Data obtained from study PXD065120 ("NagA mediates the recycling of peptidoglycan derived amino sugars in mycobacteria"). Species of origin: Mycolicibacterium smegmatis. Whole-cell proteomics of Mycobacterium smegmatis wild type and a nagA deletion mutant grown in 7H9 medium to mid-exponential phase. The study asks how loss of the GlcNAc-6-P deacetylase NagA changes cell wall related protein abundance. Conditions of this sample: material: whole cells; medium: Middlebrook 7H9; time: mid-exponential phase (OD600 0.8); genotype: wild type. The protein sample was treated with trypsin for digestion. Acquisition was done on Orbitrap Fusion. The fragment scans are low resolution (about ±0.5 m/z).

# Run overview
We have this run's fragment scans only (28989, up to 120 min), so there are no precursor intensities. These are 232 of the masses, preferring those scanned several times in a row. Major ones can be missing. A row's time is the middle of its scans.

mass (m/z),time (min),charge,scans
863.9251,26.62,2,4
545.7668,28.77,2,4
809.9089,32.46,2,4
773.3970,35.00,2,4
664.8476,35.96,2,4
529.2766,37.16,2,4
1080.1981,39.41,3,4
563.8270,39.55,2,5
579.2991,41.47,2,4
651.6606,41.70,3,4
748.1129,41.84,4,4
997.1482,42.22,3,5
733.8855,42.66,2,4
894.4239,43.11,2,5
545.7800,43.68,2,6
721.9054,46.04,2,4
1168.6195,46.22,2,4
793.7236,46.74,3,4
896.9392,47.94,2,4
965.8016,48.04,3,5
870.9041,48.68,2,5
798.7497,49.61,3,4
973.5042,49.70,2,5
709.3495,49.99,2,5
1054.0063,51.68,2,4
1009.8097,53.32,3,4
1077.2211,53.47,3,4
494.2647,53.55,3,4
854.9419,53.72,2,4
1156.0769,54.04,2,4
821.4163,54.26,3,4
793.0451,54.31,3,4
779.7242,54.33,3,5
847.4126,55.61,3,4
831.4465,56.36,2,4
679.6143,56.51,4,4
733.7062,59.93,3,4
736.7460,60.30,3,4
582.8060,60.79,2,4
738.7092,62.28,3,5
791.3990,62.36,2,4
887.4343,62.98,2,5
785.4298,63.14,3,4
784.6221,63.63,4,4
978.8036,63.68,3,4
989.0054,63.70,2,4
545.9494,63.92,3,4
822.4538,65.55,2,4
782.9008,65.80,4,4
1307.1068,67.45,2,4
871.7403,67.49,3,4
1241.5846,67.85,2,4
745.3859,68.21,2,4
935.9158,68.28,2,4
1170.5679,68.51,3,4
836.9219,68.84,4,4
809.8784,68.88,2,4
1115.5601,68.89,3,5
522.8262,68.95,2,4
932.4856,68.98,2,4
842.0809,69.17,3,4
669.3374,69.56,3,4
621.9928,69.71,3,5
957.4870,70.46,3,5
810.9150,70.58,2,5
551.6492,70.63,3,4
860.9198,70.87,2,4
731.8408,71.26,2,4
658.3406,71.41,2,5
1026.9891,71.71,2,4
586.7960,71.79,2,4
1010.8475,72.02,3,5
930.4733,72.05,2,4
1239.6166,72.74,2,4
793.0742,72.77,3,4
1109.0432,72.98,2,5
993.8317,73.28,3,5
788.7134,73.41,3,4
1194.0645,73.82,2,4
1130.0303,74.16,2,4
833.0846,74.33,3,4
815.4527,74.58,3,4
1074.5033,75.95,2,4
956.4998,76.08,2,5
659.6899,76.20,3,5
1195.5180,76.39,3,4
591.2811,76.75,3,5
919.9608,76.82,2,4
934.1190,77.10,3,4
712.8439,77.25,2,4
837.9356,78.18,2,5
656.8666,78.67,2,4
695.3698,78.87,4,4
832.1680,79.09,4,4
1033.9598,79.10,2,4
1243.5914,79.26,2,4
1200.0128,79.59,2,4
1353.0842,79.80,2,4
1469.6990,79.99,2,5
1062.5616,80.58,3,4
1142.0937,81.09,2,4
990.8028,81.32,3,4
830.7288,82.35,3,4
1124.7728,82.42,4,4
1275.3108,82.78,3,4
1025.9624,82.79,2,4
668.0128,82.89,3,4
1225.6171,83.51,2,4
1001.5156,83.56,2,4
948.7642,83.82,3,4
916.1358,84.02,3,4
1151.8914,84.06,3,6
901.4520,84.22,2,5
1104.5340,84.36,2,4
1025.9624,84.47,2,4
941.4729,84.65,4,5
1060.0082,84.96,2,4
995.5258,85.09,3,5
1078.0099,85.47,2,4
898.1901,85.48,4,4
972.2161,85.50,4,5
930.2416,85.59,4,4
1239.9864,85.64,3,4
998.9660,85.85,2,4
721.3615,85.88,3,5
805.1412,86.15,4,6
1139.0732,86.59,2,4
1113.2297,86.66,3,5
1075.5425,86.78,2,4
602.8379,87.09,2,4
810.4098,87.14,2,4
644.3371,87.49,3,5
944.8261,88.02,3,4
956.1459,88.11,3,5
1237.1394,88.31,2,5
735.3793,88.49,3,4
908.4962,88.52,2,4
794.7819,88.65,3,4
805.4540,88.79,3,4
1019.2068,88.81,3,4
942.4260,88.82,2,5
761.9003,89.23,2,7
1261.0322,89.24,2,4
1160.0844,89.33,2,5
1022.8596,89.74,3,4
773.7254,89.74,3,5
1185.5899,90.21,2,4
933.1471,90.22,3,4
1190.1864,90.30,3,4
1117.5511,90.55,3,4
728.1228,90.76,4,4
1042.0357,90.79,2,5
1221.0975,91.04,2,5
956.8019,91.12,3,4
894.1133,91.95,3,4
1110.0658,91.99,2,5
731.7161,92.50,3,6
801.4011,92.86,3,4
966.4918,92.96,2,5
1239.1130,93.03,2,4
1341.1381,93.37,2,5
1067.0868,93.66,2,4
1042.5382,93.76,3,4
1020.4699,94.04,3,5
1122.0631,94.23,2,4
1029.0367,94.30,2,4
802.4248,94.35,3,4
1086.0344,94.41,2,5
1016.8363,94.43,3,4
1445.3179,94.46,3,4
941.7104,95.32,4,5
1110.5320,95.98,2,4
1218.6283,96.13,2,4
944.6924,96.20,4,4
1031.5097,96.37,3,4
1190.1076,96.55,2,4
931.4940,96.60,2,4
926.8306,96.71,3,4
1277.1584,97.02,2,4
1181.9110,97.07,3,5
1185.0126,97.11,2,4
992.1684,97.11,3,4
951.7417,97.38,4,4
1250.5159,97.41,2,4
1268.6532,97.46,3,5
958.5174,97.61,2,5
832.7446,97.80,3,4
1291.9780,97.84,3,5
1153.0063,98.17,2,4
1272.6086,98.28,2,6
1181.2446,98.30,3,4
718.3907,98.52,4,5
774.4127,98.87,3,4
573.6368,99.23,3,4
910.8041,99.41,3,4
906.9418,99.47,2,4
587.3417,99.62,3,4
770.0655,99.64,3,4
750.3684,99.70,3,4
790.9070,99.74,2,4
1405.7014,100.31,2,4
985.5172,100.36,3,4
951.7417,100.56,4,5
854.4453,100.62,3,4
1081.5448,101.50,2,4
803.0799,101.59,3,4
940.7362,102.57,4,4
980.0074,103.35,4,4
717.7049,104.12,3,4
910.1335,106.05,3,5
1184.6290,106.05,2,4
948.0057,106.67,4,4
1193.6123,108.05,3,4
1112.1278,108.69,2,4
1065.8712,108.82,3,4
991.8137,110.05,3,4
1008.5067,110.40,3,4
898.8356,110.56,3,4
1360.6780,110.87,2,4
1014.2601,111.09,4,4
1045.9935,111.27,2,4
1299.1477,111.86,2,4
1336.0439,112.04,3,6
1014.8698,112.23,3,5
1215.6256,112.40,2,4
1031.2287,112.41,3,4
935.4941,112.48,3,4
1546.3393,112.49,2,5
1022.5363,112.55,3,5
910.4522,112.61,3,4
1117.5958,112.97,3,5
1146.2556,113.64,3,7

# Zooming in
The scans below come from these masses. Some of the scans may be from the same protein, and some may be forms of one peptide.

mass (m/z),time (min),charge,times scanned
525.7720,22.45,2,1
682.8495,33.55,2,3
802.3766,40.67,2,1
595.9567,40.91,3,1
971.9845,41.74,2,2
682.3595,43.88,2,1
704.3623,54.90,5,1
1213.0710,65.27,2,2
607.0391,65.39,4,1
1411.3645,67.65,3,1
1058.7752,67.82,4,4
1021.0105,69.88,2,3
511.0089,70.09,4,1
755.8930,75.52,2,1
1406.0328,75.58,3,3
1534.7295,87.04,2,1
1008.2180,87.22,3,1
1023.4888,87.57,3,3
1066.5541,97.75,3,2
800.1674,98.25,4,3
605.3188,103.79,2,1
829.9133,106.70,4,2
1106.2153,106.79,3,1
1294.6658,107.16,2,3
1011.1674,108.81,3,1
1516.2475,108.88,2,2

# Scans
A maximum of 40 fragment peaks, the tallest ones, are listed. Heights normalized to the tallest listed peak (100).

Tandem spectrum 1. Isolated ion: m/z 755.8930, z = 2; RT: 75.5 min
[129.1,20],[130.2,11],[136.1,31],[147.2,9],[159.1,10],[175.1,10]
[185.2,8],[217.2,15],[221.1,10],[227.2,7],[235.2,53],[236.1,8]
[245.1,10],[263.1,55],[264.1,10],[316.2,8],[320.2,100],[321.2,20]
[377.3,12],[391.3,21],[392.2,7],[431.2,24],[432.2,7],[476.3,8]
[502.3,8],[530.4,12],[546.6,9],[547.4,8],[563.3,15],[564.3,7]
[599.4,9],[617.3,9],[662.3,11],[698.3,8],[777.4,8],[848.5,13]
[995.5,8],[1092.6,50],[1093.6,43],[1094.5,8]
Peptide call: VYGVPFADVSVTEK (secure)
Protein: Ribonucleoside-diphosphate reductase subunit alpha 1 (nrdE1, P0CG99)
Fragment assignments: {"y1": 147.2, "y3": 377.3, "y4": 476.3, "y5": 563.3, "y6": 662.3, "y7": 777.4, "y8": 848.5, "y9": 995.5, "y10": 1092.6, "b2": 263.1, "b3": 320.2, "y1-H2O": 129.1, "b2-H2O": 245.1, "a2": 235.2, "a4": 391.3, "immonium Y": 136.1, "y5 iso1": 564.3, "y10 iso1": 1093.6}

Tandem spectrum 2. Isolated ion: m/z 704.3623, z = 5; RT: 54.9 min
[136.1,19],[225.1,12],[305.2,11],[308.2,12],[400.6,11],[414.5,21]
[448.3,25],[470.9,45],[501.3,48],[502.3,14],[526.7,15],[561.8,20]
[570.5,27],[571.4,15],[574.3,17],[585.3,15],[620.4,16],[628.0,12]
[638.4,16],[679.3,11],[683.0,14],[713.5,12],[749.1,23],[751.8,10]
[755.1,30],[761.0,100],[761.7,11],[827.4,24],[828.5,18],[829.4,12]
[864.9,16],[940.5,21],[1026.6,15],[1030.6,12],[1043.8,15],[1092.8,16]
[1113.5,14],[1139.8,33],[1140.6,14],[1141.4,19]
Peptide call: HGIYNQNLQAVPPTGSISYINHSTSSIHPVASK (secure)
Protein: Ribonucleoside-diphosphate reductase subunit alpha 1 (nrdE1, P0CG99)
Fragment assignments: {"y3": 305.2, "y5": 501.3, "y6": 638.4, "y10": 1026.6, "y11": 1113.5, "y13^2+": 683.0, "y20^2+": 1043.8, "y22^3+": 761.0, "b3": 308.2, "b5": 585.3, "b6": 713.5, "b7": 827.4, "b7^2+": 414.5, "b8": 940.5, "b8^2+": 470.9, "b10": 1139.8, "b10^2+": 570.5, "immonium Y": 136.1, "y5 iso1": 502.3}

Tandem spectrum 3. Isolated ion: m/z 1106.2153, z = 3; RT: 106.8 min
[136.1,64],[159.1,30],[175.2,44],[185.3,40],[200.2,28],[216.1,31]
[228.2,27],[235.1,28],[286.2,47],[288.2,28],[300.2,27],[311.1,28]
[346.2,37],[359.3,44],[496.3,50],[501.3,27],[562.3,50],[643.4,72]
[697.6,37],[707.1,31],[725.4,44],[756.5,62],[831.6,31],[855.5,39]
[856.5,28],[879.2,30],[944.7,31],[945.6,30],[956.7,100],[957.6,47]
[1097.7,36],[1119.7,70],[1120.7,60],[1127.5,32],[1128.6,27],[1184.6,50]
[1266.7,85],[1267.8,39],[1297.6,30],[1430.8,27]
Peptide call: ERIYYGSEEGIDFTNIYFYTVLFHALR (secure)
Protein: Ribonucleoside-diphosphate reductase subunit alpha 1 (nrdE1, P0CG99)
Fragment assignments: {"y1": 175.2, "y2": 288.2, "y3": 359.3, "y4": 496.3, "y5": 643.4, "y6": 756.5, "y7": 855.5, "y8": 956.7, "y9": 1119.7, "y10": 1266.7, "b2": 286.2, "b3^2+": 200.2, "b4": 562.3, "b5": 725.4, "b9": 1127.5, "b10": 1184.6, "b11": 1297.6, "b12^2+": 707.1, "b16^2+": 944.7, "immonium Y": 136.1, "y7 iso1": 856.5, "y8 iso1": 957.6, "y9 iso1": 1120.7, "b9 iso1": 1128.6, "y10 iso1": 1267.8}

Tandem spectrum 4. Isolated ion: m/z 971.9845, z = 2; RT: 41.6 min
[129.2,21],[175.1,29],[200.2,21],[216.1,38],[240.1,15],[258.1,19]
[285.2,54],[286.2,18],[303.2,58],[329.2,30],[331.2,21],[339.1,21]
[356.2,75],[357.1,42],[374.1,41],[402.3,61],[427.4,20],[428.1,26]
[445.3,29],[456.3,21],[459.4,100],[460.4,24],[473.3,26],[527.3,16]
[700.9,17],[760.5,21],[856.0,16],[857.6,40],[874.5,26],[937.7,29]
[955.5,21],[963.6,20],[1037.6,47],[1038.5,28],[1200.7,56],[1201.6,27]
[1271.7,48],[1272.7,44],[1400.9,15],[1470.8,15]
Peptide call: TNSAVAQAYYNSVDGVRK (probable)
Protein: tryptophan synthase (MSMEI_3224, I7G1M3)
Fragment assignments: {"y3": 402.3, "y4": 459.4, "y7": 760.5, "y8": 874.5, "y9": 1037.6, "y10": 1200.7, "y11": 1271.7, "y13": 1470.8, "b2": 216.1, "b4": 374.1, "b5": 473.3, "y1-H2O": 129.2, "b4-H2O": 356.2, "b5-NH3": 456.3, "b6-NH3": 527.3, "a5": 445.3, "b3-H2O or y2-H2O": 285.2, "b3 or y2": 303.2, "y4 iso1": 460.4, "y9 iso1": 1038.5, "y10 iso1": 1201.6, "y11 iso1": 1272.7}

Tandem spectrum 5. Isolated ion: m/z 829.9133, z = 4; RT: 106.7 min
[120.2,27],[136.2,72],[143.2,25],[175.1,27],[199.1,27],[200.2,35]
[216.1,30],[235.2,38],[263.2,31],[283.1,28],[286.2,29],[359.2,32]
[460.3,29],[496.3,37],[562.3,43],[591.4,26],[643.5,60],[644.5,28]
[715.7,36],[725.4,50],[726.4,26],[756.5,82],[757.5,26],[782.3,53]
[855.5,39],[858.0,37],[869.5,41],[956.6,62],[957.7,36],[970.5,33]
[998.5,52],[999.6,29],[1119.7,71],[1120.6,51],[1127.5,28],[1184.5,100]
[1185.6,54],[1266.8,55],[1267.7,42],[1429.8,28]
The same neutral mass as scan 3, at another charge and at about the same time. Shared peaks include scan 3's y3, y4, y5, y6, y7, y8, y9 and y10.
Peptide call: ERIYYGSEEGIDFTNIYFYTVLFHALR (probable)
Protein: Ribonucleoside-diphosphate reductase subunit alpha 1 (nrdE1, P0CG99)
Fragment assignments: {"y1": 175.1, "y3": 359.2, "y4": 496.3, "y5": 643.5, "y6": 756.5, "y7": 855.5, "y8": 956.6, "y9": 1119.7, "y10": 1266.8, "y11": 1429.8, "y11^2+": 715.7, "b2": 286.2, "b3^2+": 200.2, "b4": 562.3, "b5": 725.4, "b6": 782.3, "b7": 869.5, "b8": 998.5, "b9": 1127.5, "b10": 1184.5, "immonium F": 120.2, "immonium Y": 136.2, "y5 iso1": 644.5, "b5 iso1": 726.4, "y6 iso1": 757.5, "y8 iso1": 957.7, "b8 iso1": 999.6, "y9 iso1": 1120.6, "b10 iso1": 1185.6, "y10 iso1": 1267.7}

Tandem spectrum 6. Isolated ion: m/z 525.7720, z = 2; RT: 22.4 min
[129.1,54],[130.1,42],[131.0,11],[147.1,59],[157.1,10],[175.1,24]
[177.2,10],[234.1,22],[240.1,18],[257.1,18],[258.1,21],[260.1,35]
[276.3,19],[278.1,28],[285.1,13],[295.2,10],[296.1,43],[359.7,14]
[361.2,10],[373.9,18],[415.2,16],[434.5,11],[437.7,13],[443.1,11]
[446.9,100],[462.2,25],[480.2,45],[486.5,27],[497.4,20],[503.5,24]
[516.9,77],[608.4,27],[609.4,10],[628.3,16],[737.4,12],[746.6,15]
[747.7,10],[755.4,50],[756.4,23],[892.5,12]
Peptide call: GTHFKGFEK (secure)
Protein: Ribonucleoside-diphosphate reductase subunit alpha 1 (nrdE1, P0CG99)
Fragment assignments: {"y1": 147.1, "y2": 276.3, "y4": 480.2, "y5": 608.4, "y6": 755.4, "y7": 892.5, "y7^2+": 446.9, "y8^2+": 497.4, "b3": 296.1, "b4": 443.1, "b6": 628.3, "y1-H2O": 129.1, "y2-H2O": 258.1, "y4-H2O": 462.2, "y6-H2O": 737.4, "b3-H2O": 278.1, "a4": 415.2, "precursor-H2O^2+": 516.9, "y5 iso1": 609.4, "y6 iso1": 756.4}

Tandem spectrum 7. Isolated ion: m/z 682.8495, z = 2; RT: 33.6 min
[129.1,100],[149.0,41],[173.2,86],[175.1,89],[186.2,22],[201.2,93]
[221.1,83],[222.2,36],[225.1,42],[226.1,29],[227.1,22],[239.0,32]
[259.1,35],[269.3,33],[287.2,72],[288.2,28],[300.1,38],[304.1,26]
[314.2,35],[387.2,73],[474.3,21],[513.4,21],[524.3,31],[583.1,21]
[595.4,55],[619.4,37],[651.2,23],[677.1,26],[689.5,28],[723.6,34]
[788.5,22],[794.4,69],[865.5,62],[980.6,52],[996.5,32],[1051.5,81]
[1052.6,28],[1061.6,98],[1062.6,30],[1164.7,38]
Peptide call: SLLADAAQAHPDR (secure)
Protein: Long-chain-fatty-acid--CoA ligase FadD13 (MSMEG_4112, A0QZQ6)
Fragment assignments: {"y1": 175.1, "y3": 387.2, "y4": 524.3, "y5": 595.4, "y6": 723.6, "y7": 794.4, "y8": 865.5, "y9": 980.6, "y10": 1051.5, "y11": 1164.7, "y11^2+": 583.1, "b2": 201.2, "b3": 314.2, "a2": 173.2, "y10 iso1": 1052.6}

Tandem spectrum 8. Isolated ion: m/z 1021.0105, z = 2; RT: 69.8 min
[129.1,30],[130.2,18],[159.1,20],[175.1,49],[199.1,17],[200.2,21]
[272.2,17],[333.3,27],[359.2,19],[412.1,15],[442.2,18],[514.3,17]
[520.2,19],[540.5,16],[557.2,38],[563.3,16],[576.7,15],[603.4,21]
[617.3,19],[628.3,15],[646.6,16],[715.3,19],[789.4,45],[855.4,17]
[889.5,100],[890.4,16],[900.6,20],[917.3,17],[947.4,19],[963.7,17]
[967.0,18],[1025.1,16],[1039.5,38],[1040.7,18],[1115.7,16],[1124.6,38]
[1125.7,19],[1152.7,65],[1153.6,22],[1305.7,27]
Peptide call: RLFADADIHIPTQDDWK (probable)
Protein: Ribonucleoside-diphosphate reductase subunit alpha 1 (nrdE1, P0CG99)
Fragment assignments: {"y2": 333.3, "y4": 563.3, "y7": 889.5, "b5": 603.4, "b7": 789.4, "b9": 1039.5, "b10": 1152.7, "a10": 1124.6, "a1 or y1-H2O": 129.1, "immonium W": 159.1, "y7 iso1": 890.4, "b9 iso1": 1040.7, "b10 iso1": 1153.6}

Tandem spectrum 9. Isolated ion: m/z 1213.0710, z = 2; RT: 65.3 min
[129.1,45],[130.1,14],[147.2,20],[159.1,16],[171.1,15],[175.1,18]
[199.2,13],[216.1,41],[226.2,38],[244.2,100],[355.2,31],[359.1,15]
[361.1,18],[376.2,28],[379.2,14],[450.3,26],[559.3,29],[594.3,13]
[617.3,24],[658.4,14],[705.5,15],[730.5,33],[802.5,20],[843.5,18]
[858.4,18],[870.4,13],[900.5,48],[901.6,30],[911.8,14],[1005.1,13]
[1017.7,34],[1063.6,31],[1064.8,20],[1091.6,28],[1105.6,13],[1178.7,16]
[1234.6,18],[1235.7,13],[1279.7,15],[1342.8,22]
Peptide call: SKYASGEFFDKYTDQVWEPK (secure)
Protein: Ribonucleoside-diphosphate reductase subunit alpha 1 (nrdE1, P0CG99)
Fragment assignments: {"y1": 147.2, "y2": 244.2, "y4": 559.3, "y5": 658.4, "y18^2+": 1105.6, "b2": 216.1, "b3": 379.2, "b4": 450.3, "b6": 594.3, "b8": 870.4, "b9": 1017.7, "b18^2+": 1091.6, "y1-H2O": 129.1, "y2-H2O": 226.2, "y3-H2O": 355.2, "b2-NH3": 199.2, "b3-H2O": 361.1, "immonium W": 159.1}

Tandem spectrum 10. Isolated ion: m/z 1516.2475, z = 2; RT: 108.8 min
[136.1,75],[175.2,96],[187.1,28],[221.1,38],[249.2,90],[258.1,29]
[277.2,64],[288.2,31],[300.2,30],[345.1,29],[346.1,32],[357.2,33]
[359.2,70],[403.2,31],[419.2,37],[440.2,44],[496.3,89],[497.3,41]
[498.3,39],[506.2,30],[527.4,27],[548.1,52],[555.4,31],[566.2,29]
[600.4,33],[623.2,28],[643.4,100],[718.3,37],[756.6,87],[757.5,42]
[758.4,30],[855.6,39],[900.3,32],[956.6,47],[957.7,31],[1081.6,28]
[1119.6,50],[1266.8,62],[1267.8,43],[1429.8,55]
Compared with scan 3, this peptide measures about 285.14 Da lighter. The peaks in common include that scan's y3, y4, y5, y6, y7, y8, y9 and y10. Shifted by that mass: that scan's b4 to 277.2 (b2 here), b5 to 440.2 (b3 here).
Peptide call: IYYGSEEGIDFTNIYFYTVLFHALR (secure)
Protein: Ribonucleoside-diphosphate reductase subunit alpha 1 (nrdE1, P0CG99)
Fragment assignments: {"y1": 175.2, "y2": 288.2, "y3": 359.2, "y4": 496.3, "y5": 643.4, "y6": 756.6, "y7": 855.6, "y8": 956.6, "y9": 1119.6, "y10": 1266.8, "y11": 1429.8, "b2": 277.2, "b3": 440.2, "b5-H2O": 566.2, "a2": 249.2, "immonium Y": 136.1, "y6 iso1": 757.5, "y8 iso1": 957.7, "y10 iso1": 1267.8}

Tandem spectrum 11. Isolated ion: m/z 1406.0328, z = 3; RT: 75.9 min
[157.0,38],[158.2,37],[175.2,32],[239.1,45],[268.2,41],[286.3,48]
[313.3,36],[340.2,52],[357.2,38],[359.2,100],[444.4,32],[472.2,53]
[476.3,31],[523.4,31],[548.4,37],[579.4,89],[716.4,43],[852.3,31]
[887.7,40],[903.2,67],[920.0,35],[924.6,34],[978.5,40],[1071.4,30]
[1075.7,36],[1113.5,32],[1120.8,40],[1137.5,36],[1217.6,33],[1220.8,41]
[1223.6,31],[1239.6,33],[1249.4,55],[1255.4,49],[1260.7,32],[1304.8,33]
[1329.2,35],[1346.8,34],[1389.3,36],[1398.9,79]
Peptide call: ALTAVSDQTHITSVPSIEQGNNDSHAIGLGQMNLHGYLAR (probable)
Protein: Ribonucleoside-diphosphate reductase subunit alpha 1 (nrdE1, P0CG99)
Fragment assignments: {"y1": 175.2, "y3": 359.2, "y5": 579.4, "y6": 716.4, "y24^2+": 1304.8, "b3": 286.3, "b4": 357.2, "b11": 1137.5, "b21^2+": 1075.7, "b3-H2O": 268.2, "a2 or y1-H2O": 157.0}

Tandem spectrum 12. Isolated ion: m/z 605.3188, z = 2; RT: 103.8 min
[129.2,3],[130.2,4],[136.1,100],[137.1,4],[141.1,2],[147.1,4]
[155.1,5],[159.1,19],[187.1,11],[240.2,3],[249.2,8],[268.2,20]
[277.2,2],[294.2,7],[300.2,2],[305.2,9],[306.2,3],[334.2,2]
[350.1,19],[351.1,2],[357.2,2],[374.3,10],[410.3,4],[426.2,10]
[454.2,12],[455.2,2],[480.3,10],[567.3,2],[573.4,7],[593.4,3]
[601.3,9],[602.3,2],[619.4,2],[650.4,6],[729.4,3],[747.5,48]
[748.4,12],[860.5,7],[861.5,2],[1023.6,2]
Peptide call: DAYLPGLWFK (secure)
Protein: Long-chain-fatty-acid--CoA ligase FadD13 (MSMEG_4112, A0QZQ6)
Fragment assignments: {"y1": 147.1, "y2": 294.2, "y3": 480.3, "y4": 593.4, "y5": 650.4, "y6": 747.5, "y6^2+": 374.3, "y7": 860.5, "y8": 1023.6, "b2": 187.1, "b3": 350.1, "y1-H2O": 129.2, "y1-NH3": 130.2, "y2-NH3": 277.2, "y6-H2O": 729.4, "immonium Y": 136.1, "b3 iso1": 351.1, "y6 iso1": 748.4, "y7 iso1": 861.5}

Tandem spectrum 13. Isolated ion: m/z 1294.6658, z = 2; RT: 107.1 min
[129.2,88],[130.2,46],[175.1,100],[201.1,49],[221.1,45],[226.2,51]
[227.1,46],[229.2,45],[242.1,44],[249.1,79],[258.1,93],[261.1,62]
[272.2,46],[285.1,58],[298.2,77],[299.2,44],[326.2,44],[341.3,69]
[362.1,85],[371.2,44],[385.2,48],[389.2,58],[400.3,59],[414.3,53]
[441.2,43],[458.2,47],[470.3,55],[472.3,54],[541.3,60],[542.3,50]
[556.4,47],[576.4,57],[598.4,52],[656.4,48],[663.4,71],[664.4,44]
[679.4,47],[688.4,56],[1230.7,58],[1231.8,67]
Peptide call: TFLQYFDVGIADASNGLISTQVTK (uncertain)
Protein: Cupin 2 conserved barrel domain protein (MSMEI_3314, I7G1T2), if the peptide is right
Fragment assignments: {"y5": 576.4, "y6": 663.4, "b2": 249.1, "b3": 362.1, "y1-H2O": 129.2, "b4-H2O": 472.3, "a2": 221.1}

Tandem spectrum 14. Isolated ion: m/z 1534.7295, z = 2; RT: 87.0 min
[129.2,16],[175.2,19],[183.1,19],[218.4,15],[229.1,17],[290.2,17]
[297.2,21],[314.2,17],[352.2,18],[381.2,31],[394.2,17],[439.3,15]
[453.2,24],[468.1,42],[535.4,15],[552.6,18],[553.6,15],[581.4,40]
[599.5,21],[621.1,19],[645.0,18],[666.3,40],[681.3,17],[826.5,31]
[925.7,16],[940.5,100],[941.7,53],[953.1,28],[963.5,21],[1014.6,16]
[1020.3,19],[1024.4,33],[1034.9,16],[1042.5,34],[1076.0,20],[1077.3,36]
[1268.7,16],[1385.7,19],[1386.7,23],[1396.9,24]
Peptide call: ITHSNLC[+57.0215]SEILQVSTPSEFNDDLSYAK (secure)
Protein: Ribonucleoside-diphosphate reductase subunit alpha 1 (nrdE1, P0CG99)
Fragment assignments: {"y2": 218.4, "y3": 381.2, "y4": 468.1, "y5": 581.4, "y12": 1385.7, "b3": 352.2, "b4": 439.3, "b6": 666.3, "b7": 826.5, "b9": 1042.5, "b11": 1268.7, "b12": 1396.9, "y1-H2O": 129.2, "b5-H2O": 535.4, "b9-H2O": 1024.4, "y8 or b17-H2O^2+": 925.7}

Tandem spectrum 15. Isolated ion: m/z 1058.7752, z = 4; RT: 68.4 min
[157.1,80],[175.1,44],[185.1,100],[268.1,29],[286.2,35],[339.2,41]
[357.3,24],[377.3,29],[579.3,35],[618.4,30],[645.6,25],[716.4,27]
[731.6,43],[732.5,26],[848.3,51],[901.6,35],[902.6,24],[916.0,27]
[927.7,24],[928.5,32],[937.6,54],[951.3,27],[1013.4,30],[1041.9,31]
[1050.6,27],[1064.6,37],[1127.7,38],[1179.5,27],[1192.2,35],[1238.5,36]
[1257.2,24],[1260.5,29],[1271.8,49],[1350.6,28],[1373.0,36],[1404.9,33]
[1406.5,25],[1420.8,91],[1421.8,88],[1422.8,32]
Relative to scan 11, this peptide measures about 16.00 Da heavier. Recurring here: that scan's b3, b4, y1, y5 and y6.
Peptide call: ALTAVSDQTHITSVPSIEQGNNDSHAIGLGQM[+15.9949]NLHGYLAR (probable)
Protein: Ribonucleoside-diphosphate reductase subunit alpha 1 (nrdE1, P0CG99)
Fragment assignments: {"y1": 175.1, "y5": 579.3, "y6": 716.4, "y17^2+": 927.7, "y21^2+": 1127.7, "y26^2+": 1404.9, "b2": 185.1, "b3": 286.2, "b4": 357.3, "b12": 1238.5, "b3-H2O": 268.1, "a2 or y1-H2O": 157.1}

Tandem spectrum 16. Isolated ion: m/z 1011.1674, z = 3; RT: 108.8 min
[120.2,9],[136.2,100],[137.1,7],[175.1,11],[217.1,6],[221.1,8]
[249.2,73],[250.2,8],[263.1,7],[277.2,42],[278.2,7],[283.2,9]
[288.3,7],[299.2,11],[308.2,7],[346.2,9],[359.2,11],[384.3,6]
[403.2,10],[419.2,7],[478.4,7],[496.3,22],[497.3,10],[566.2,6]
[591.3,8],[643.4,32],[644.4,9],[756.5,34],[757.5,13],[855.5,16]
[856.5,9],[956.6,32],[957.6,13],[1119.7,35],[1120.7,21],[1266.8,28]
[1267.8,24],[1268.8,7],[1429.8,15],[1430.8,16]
Same neutral mass as scan 10, in a different charge state and at about the same time. Shared peaks include scan 10's y4, y5, y6, y7, y8, y9, y10 and y11.
Peptide call: IYYGSEEGIDFTNIYFYTVLFHALR (secure)
Protein: Ribonucleoside-diphosphate reductase subunit alpha 1 (nrdE1, P0CG99)
Fragment assignments: {"y1": 175.1, "y2": 288.3, "y3": 359.2, "y4": 496.3, "y5": 643.4, "y6": 756.5, "y7": 855.5, "y8": 956.6, "y9": 1119.7, "y10": 1266.8, "y11": 1429.8, "b2": 277.2, "y4-H2O": 478.4, "b5-H2O": 566.2, "a2": 249.2, "immonium F": 120.2, "immonium Y": 136.2, "y5 iso1": 644.4, "y6 iso1": 757.5, "y7 iso1": 856.5, "y8 iso1": 957.6, "y9 iso1": 1120.7, "y10 iso1": 1267.8, "y11 iso1": 1430.8}

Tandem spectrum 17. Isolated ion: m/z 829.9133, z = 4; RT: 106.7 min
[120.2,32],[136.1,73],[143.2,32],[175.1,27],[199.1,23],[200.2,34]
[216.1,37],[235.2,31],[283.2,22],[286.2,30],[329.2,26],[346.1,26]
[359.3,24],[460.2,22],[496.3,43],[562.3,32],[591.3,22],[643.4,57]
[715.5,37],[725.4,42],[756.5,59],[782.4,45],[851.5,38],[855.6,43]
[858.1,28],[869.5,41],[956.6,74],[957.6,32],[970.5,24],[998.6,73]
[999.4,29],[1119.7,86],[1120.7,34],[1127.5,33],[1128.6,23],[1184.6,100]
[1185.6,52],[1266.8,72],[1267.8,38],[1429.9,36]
Same precursor as scan 5 and at about the same time. Recurring here: scan 5's y5, y6, y7, y8, y9, y10, y11 and y11^2+.
Peptide call: ERIYYGSEEGIDFTNIYFYTVLFHALR (secure)
Protein: Ribonucleoside-diphosphate reductase subunit alpha 1 (nrdE1, P0CG99)
Fragment assignments: {"y1": 175.1, "y3": 359.3, "y4": 496.3, "y5": 643.4, "y6": 756.5, "y7": 855.6, "y8": 956.6, "y9": 1119.7, "y10": 1266.8, "y11": 1429.9, "y11^2+": 715.5, "b2": 286.2, "b3^2+": 200.2, "b4": 562.3, "b5": 725.4, "b6": 782.4, "b7": 869.5, "b8": 998.6, "b9": 1127.5, "b10": 1184.6, "b7-H2O": 851.5, "a8": 970.5, "immonium F": 120.2, "immonium Y": 136.1, "y8 iso1": 957.6, "b8 iso1": 999.4, "y9 iso1": 1120.7, "b9 iso1": 1128.6, "b10 iso1": 1185.6, "y10 iso1": 1267.8}

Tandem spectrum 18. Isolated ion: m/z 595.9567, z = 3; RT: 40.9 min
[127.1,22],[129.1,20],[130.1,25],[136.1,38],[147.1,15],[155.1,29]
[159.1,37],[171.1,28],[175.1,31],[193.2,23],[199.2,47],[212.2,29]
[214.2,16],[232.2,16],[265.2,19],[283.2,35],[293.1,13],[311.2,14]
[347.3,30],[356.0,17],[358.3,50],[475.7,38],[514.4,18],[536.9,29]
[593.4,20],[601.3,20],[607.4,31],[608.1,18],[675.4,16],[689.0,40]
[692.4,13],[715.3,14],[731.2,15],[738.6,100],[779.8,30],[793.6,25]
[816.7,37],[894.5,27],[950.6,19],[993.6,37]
Peptide call: GPGVVYGYYDRPDATR (secure)
Protein: Long-chain-fatty-acid--CoA ligase FadD13 (MSMEG_4112, A0QZQ6)
Fragment assignments: {"y1": 175.1, "y3": 347.3, "y6": 715.3, "y6^2+": 358.3, "y8": 993.6, "y10^2+": 607.4, "y11^2+": 689.0, "y12^2+": 738.6, "y14^2+": 816.7, "b2": 155.1, "b3": 212.2, "b4": 311.2, "b8": 793.6, "b4-H2O": 293.1, "a2": 127.1, "immonium Y": 136.1}

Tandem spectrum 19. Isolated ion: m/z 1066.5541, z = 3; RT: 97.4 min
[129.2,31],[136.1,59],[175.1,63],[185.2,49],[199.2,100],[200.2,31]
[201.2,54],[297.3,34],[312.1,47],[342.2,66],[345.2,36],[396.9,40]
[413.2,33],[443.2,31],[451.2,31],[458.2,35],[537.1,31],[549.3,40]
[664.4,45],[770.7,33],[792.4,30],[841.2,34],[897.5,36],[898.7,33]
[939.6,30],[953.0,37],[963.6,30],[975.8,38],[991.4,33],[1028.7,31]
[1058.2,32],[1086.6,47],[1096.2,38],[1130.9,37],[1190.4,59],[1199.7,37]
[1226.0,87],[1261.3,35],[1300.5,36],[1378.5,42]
Peptide call: IIDTYAAATQHVDQGLSLTLFFKDTATTR (probable)
Protein: Ribonucleoside-diphosphate reductase subunit alpha 1 (nrdE1, P0CG99)
Fragment assignments: {"y1": 175.1, "y5": 549.3, "y6": 664.4, "y7": 792.4, "y7^2+": 396.9, "y8": 939.6, "y9": 1086.6, "y10": 1199.7, "y21^2+": 1190.4, "y22^2+": 1226.0, "y23^2+": 1261.3, "y25^2+": 1378.5, "y26^3+": 953.0, "b3": 342.2, "b4": 443.2, "a2": 199.2, "immonium Y": 136.1}

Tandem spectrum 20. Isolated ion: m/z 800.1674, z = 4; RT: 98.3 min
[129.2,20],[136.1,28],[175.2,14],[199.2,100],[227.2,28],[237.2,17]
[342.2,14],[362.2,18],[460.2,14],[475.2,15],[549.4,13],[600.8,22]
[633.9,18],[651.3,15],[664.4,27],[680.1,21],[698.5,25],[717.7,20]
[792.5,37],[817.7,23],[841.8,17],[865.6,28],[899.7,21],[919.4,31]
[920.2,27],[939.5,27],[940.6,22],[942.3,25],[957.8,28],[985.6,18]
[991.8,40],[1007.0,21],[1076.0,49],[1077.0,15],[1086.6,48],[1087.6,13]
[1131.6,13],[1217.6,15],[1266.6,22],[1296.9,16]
Same neutral mass as scan 19, in a different charge state. Shared peaks include scan 19's b3, y1, y5, y6, y7, y8 and y9.
Peptide call: IIDTYAAATQHVDQGLSLTLFFKDTATTR (secure)
Protein: Ribonucleoside-diphosphate reductase subunit alpha 1 (nrdE1, P0CG99)
Fragment assignments: {"y1": 175.2, "y5": 549.4, "y6": 664.4, "y7": 792.5, "y8": 939.5, "y9": 1086.6, "y11^2+": 651.3, "y17^2+": 957.8, "y18^2+": 1007.0, "y19^2+": 1076.0, "y19^3+": 717.7, "y22^3+": 817.7, "y24^2+": 1296.9, "y25^3+": 919.4, "b2": 227.2, "b3": 342.2, "b12-H2O": 1266.6, "a2": 199.2, "y10^2+ or y16^3+": 600.8, "immonium Y": 136.1, "y9 iso1": 1087.6}

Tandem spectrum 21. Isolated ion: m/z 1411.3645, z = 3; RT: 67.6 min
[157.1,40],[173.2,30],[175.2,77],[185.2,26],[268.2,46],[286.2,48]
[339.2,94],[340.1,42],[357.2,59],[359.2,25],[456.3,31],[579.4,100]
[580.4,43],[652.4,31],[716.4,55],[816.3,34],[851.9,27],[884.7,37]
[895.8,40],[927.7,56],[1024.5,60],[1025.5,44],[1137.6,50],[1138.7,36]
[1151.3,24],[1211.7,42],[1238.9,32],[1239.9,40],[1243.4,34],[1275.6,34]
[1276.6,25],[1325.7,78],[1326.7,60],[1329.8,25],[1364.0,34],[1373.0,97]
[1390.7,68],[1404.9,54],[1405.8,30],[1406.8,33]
The same neutral mass as scan 15, in a different charge state. Shared peaks include scan 15's b2, b3, b4, y1, y5, y6, y17^2+ and y26^2+.
Peptide call: ALTAVSDQTHITSVPSIEQGNNDSHAIGLGQM[+15.9949]NLHGYLAR (probable)
Protein: Ribonucleoside-diphosphate reductase subunit alpha 1 (nrdE1, P0CG99)
Fragment assignments: {"y1": 175.2, "y3": 359.2, "y5": 579.4, "y6": 716.4, "y11": 1275.6, "y17^2+": 927.7, "y26^2+": 1404.9, "b2": 185.2, "b3": 286.2, "b4": 357.2, "b5": 456.3, "b10": 1024.5, "b11": 1137.6, "b13": 1325.7, "b38^3+": 1329.8, "b3-H2O": 268.2, "b4-H2O": 339.2, "b14-H2O": 1406.8, "a2 or y1-H2O": 157.1, "y5 iso1": 580.4, "b10 iso1": 1025.5, "b11 iso1": 1138.7, "y11 iso1": 1276.6, "b13 iso1": 1326.7}

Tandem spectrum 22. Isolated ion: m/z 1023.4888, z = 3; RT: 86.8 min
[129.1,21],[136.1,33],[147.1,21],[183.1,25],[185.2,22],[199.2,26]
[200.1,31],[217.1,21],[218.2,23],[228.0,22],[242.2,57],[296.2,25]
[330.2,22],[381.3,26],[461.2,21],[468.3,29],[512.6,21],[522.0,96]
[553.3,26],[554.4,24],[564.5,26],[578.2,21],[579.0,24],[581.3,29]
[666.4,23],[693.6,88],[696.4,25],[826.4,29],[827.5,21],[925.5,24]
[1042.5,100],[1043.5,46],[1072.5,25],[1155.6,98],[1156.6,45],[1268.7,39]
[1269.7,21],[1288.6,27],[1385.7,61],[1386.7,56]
The same neutral mass as scan 14, in a different charge state and at about the same time. Recurring here: scan 14's b7, b9, b11, y2, y3, y4, y5 and y12.
Peptide call: ITHSNLC[+57.0215]SEILQVSTPSEFNDDLSYAK (secure)
Protein: Ribonucleoside-diphosphate reductase subunit alpha 1 (nrdE1, P0CG99)
Fragment assignments: {"y1": 147.1, "y2": 218.2, "y3": 381.3, "y4": 468.3, "y5": 581.3, "y6": 696.4, "y8": 925.5, "y9": 1072.5, "y11": 1288.6, "y12": 1385.7, "y12^2+": 693.6, "b5": 553.3, "b6": 666.4, "b7": 826.4, "b9": 1042.5, "b9^2+": 522.0, "b10": 1155.6, "b10^2+": 578.2, "b11": 1268.7, "y1-H2O": 129.1, "y2-H2O": 200.1, "immonium Y": 136.1, "b9 iso1": 1043.5, "b10 iso1": 1156.6, "b11 iso1": 1269.7, "y12 iso1": 1386.7}

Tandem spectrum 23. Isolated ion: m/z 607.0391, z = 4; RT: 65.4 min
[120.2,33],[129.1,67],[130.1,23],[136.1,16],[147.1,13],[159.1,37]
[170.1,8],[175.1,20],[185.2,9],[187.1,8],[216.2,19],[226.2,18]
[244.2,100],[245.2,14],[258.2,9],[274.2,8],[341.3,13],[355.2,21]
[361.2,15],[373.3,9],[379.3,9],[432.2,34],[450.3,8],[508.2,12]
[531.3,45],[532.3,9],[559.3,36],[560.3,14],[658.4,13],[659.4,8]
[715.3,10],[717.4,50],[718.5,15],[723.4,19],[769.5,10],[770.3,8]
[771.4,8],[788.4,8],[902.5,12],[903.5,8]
The same neutral mass as scan 9, at another charge and at about the same time. Shared peaks include that scan's b2, b3, b4, y1, y2, y4 and y5.
Peptide call: SKYASGEFFDKYTDQVWEPK (secure)
Protein: Ribonucleoside-diphosphate reductase subunit alpha 1 (nrdE1, P0CG99)
Fragment assignments: {"y1": 147.1, "y2": 244.2, "y3": 373.3, "y3^2+": 187.1, "y4": 559.3, "y5": 658.4, "b2": 216.2, "b3": 379.3, "b4": 450.3, "b7": 723.4, "y1-H2O": 129.1, "y2-H2O": 226.2, "y3-H2O": 355.2, "b3-H2O": 361.2, "y10^3+ or b4-H2O": 432.2, "y12-H2O^2+ or y6-NH3": 769.5, "immonium F": 120.2, "immonium Y": 136.1, "immonium W": 159.1, "y4 iso1": 560.3}

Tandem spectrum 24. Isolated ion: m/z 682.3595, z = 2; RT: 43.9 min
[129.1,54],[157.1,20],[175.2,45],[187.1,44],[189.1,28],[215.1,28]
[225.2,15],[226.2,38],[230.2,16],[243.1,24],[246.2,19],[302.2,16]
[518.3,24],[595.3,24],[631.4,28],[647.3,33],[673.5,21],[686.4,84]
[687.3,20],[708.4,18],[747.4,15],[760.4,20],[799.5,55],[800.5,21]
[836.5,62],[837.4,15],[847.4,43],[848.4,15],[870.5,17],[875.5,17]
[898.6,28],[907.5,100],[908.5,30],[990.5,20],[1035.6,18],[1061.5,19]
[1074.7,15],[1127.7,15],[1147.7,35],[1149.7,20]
Peptide call: DVNKAQIYAWR (secure)
Protein: Ribonucleoside-diphosphate reductase subunit alpha 1 (nrdE1, P0CG99)
Fragment assignments: {"y1": 175.2, "y4": 595.3, "y5": 708.4, "y6": 836.5, "y7": 907.5, "y8": 1035.6, "y8^2+": 518.3, "y9": 1149.7, "b2": 215.1, "y1-H2O": 157.1, "a2": 187.1, "precursor-H2O^2+": 673.5, "y6 iso1": 837.4, "y7 iso1": 908.5}

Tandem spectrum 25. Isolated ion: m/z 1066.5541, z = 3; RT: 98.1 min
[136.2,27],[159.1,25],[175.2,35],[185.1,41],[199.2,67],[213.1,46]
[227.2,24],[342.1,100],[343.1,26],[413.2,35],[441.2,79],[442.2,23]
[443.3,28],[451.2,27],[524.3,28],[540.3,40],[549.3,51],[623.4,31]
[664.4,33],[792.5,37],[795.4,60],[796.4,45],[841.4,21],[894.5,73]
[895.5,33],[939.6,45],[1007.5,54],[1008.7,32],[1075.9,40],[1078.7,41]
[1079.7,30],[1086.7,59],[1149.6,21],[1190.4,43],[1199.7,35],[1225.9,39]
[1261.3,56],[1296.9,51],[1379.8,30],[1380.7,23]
The same precursor as scan 19. Shared peaks include that scan's y6, y7, y8, y9, y10, y21^2+, y22^2+ and y23^2+.
Peptide call: IIDTYAAATQHVDQGLSLTLFFKDTATTR (secure)
Protein: Ribonucleoside-diphosphate reductase subunit alpha 1 (nrdE1, P0CG99)
Fragment assignments: {"y1": 175.2, "y5": 549.3, "y6": 664.4, "y7": 792.5, "y8": 939.6, "y9": 1086.7, "y10": 1199.7, "y18^2+": 1007.5, "y19^2+": 1075.9, "y21^2+": 1190.4, "y22^2+": 1225.9, "y23^2+": 1261.3, "y23^3+": 841.4, "y24^2+": 1296.9, "b2": 227.2, "b3": 342.1, "b4": 443.3, "a2": 199.2, "immonium Y": 136.2}

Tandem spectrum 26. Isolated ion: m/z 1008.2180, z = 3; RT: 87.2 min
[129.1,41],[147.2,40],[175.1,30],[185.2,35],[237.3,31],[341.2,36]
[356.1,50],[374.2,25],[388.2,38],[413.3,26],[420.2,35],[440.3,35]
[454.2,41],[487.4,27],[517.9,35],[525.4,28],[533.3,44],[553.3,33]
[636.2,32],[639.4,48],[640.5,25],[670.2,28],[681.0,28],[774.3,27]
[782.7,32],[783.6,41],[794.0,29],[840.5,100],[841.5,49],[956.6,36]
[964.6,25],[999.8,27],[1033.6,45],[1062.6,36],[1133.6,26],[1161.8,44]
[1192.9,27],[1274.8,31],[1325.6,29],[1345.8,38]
Peptide call: ILM[+15.9949]HQPLGGVTGSAADIAIQAEQFAVIKK (probable)
Protein: ATP-dependent Clp protease proteolytic subunit (clpP, A0R198)
Fragment assignments: {"y1": 147.2, "y3": 388.2, "y4": 487.4, "y9": 1033.6, "y10": 1161.8, "y11": 1274.8, "y12": 1345.8, "y14^3+": 525.4, "y24^2+": 1192.9, "y26^2+": 1325.6, "b3": 374.2, "b5": 639.4, "b10": 1062.6, "b16^2+": 782.7, "y1-H2O": 129.1, "y28-H2O^3+": 964.6, "b14-H2O^2+": 681.0, "b16-H2O^2+ or b16-NH3^2+": 774.3, "b5 iso1": 640.5}

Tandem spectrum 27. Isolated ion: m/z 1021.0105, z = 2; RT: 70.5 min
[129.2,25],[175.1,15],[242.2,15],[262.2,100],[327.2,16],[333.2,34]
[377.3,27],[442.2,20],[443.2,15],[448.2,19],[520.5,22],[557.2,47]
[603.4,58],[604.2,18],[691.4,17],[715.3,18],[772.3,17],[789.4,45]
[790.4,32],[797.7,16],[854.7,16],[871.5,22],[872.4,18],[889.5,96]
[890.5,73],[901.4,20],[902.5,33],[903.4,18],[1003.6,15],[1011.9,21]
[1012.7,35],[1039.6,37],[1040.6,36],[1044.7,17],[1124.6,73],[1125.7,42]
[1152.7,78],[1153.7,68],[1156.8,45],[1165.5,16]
Same precursor as scan 8. Shared peaks include that scan's b5, b7, b9, b10, y2 and y7.
Peptide call: RLFADADIHIPTQDDWK (secure)
Protein: Ribonucleoside-diphosphate reductase subunit alpha 1 (nrdE1, P0CG99)
Fragment assignments: {"y2": 333.2, "y3": 448.2, "y5": 691.4, "y7": 889.5, "b5": 603.4, "b7": 789.4, "b8": 902.5, "b9": 1039.6, "b9^2+": 520.5, "b10": 1152.7, "b14^2+": 797.7, "y7-H2O": 871.5, "b7-NH3": 772.3, "a2": 242.2, "a1 or y1-H2O": 129.2, "precursor-H2O^2+": 1011.9, "b5 iso1": 604.2, "b8 iso1": 903.4, "b10 iso1": 1153.7}

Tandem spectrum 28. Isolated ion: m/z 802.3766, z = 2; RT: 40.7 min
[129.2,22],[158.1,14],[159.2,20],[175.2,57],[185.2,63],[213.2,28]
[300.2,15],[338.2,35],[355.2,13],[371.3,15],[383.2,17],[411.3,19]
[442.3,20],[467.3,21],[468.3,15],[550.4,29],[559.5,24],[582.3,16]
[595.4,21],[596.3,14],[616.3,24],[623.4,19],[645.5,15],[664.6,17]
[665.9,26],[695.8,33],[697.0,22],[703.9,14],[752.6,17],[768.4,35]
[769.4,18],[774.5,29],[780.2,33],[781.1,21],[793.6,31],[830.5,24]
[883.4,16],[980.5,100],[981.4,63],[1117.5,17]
Peptide call: TGDRADVDENGWLR (probable)
Protein: Long-chain-fatty-acid--CoA ligase FadD13 (MSMEG_4112, A0QZQ6)
Fragment assignments: {"y1": 175.2, "y5": 645.5, "y6": 774.5, "y11^2+": 665.9, "b6": 616.3, "b8": 830.5, "y1-NH3": 158.1, "precursor-H2O^2+": 793.6}

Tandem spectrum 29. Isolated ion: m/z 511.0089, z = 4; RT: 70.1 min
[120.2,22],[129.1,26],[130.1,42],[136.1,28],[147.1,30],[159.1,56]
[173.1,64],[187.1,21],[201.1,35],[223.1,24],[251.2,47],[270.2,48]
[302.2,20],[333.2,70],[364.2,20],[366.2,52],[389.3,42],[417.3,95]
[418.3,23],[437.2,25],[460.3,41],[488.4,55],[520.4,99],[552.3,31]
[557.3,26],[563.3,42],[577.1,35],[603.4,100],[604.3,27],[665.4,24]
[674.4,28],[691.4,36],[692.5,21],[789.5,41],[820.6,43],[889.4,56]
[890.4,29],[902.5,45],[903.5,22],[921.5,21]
The same neutral mass as scan 8, at another charge and at about the same time. Recurring here: that scan's b5, b7, y2, y4 and y7.
Peptide call: RLFADADIHIPTQDDWK (secure)
Protein: Ribonucleoside-diphosphate reductase subunit alpha 1 (nrdE1, P0CG99)
Fragment assignments: {"y1": 147.1, "y2": 333.2, "y4": 563.3, "y5": 691.4, "y7": 889.4, "b2": 270.2, "b3": 417.3, "b4": 488.4, "b5": 603.4, "b5^2+": 302.2, "b6": 674.4, "b7": 789.5, "b8": 902.5, "b9^2+": 520.4, "b10^2+": 577.1, "a3": 389.3, "a1 or y1-H2O": 129.1, "immonium F": 120.2, "immonium W": 159.1, "b3 iso1": 418.3, "b5 iso1": 604.3, "y5 iso1": 692.5, "y7 iso1": 890.4, "b8 iso1": 903.5}

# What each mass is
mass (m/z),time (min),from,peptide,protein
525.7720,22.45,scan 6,GTHFKGFEK,nrdE1
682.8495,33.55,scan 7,SLLADAAQAHPDR,Long-chain-fatty-acid--CoA ligase FadD13 (A0QZQ6)
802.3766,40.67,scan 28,TGDRADVDENGWLR,Long-chain-fatty-acid--CoA ligase FadD13 (A0QZQ6)
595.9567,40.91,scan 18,GPGVVYGYYDRPDATR,Long-chain-fatty-acid--CoA ligase FadD13 (A0QZQ6)
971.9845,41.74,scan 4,TNSAVAQAYYNSVDGVRK,tryptophan synthase (I7G1M3)
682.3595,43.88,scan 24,DVNKAQIYAWR,nrdE1
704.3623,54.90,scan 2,HGIYNQNLQAVPPTGSISYINHSTSSIHPVASK,nrdE1
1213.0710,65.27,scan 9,SKYASGEFFDKYTDQVWEPK,nrdE1
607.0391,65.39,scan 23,SKYASGEFFDKYTDQVWEPK,nrdE1
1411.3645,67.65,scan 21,ALTAVSDQTHITSVPSIEQGNNDSHAIGLGQM[+15.9949]NLHGYLAR,nrdE1
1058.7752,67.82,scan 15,ALTAVSDQTHITSVPSIEQGNNDSHAIGLGQM[+15.9949]NLHGYLAR,nrdE1
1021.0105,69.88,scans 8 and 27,RLFADADIHIPTQDDWK,nrdE1
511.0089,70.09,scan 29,RLFADADIHIPTQDDWK,nrdE1
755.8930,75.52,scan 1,VYGVPFADVSVTEK,nrdE1
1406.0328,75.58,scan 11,ALTAVSDQTHITSVPSIEQGNNDSHAIGLGQMNLHGYLAR,nrdE1
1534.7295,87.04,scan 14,ITHSNLC[+57.0215]SEILQVSTPSEFNDDLSYAK,nrdE1
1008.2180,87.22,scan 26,ILM[+15.9949]HQPLGGVTGSAADIAIQAEQFAVIKK,clpP
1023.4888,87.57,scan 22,ITHSNLC[+57.0215]SEILQVSTPSEFNDDLSYAK,nrdE1
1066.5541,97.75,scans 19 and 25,IIDTYAAATQHVDQGLSLTLFFKDTATTR,nrdE1
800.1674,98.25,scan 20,IIDTYAAATQHVDQGLSLTLFFKDTATTR,nrdE1
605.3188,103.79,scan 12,DAYLPGLWFK,Long-chain-fatty-acid--CoA ligase FadD13 (A0QZQ6)
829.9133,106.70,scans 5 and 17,ERIYYGSEEGIDFTNIYFYTVLFHALR,nrdE1
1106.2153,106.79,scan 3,ERIYYGSEEGIDFTNIYFYTVLFHALR,nrdE1
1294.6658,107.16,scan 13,TFLQYFDVGIADASNGLISTQVTK (uncertain),"Cupin 2 conserved barrel domain protein (I7G1T2), if the peptide is right"
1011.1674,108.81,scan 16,IYYGSEEGIDFTNIYFYTVLFHALR,nrdE1
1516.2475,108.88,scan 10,IYYGSEEGIDFTNIYFYTVLFHALR,nrdE1

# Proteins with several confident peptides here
- Scans 1, 2, 3, 5, 6, 8, 9, 10, 11, 14, 15, 16, 17, 19, 20, 21, 22, 23, 24, 25, 27 and 29: 11 peptides of Ribonucleoside-diphosphate reductase subunit alpha 1 (nrdE1, P0CG99). These scans cover residues 325-338, 390-416, 449-515, 525-553, 559-575, 584-616 and 654-693 of its 722 residues.
- Scans 7, 12, 18 and 28: 4 peptides of Long-chain-fatty-acid--CoA ligase FadD13 (MSMEG_4112, A0QZQ6). These scans cover residues 41-53 and 408-447 of its 555 residues.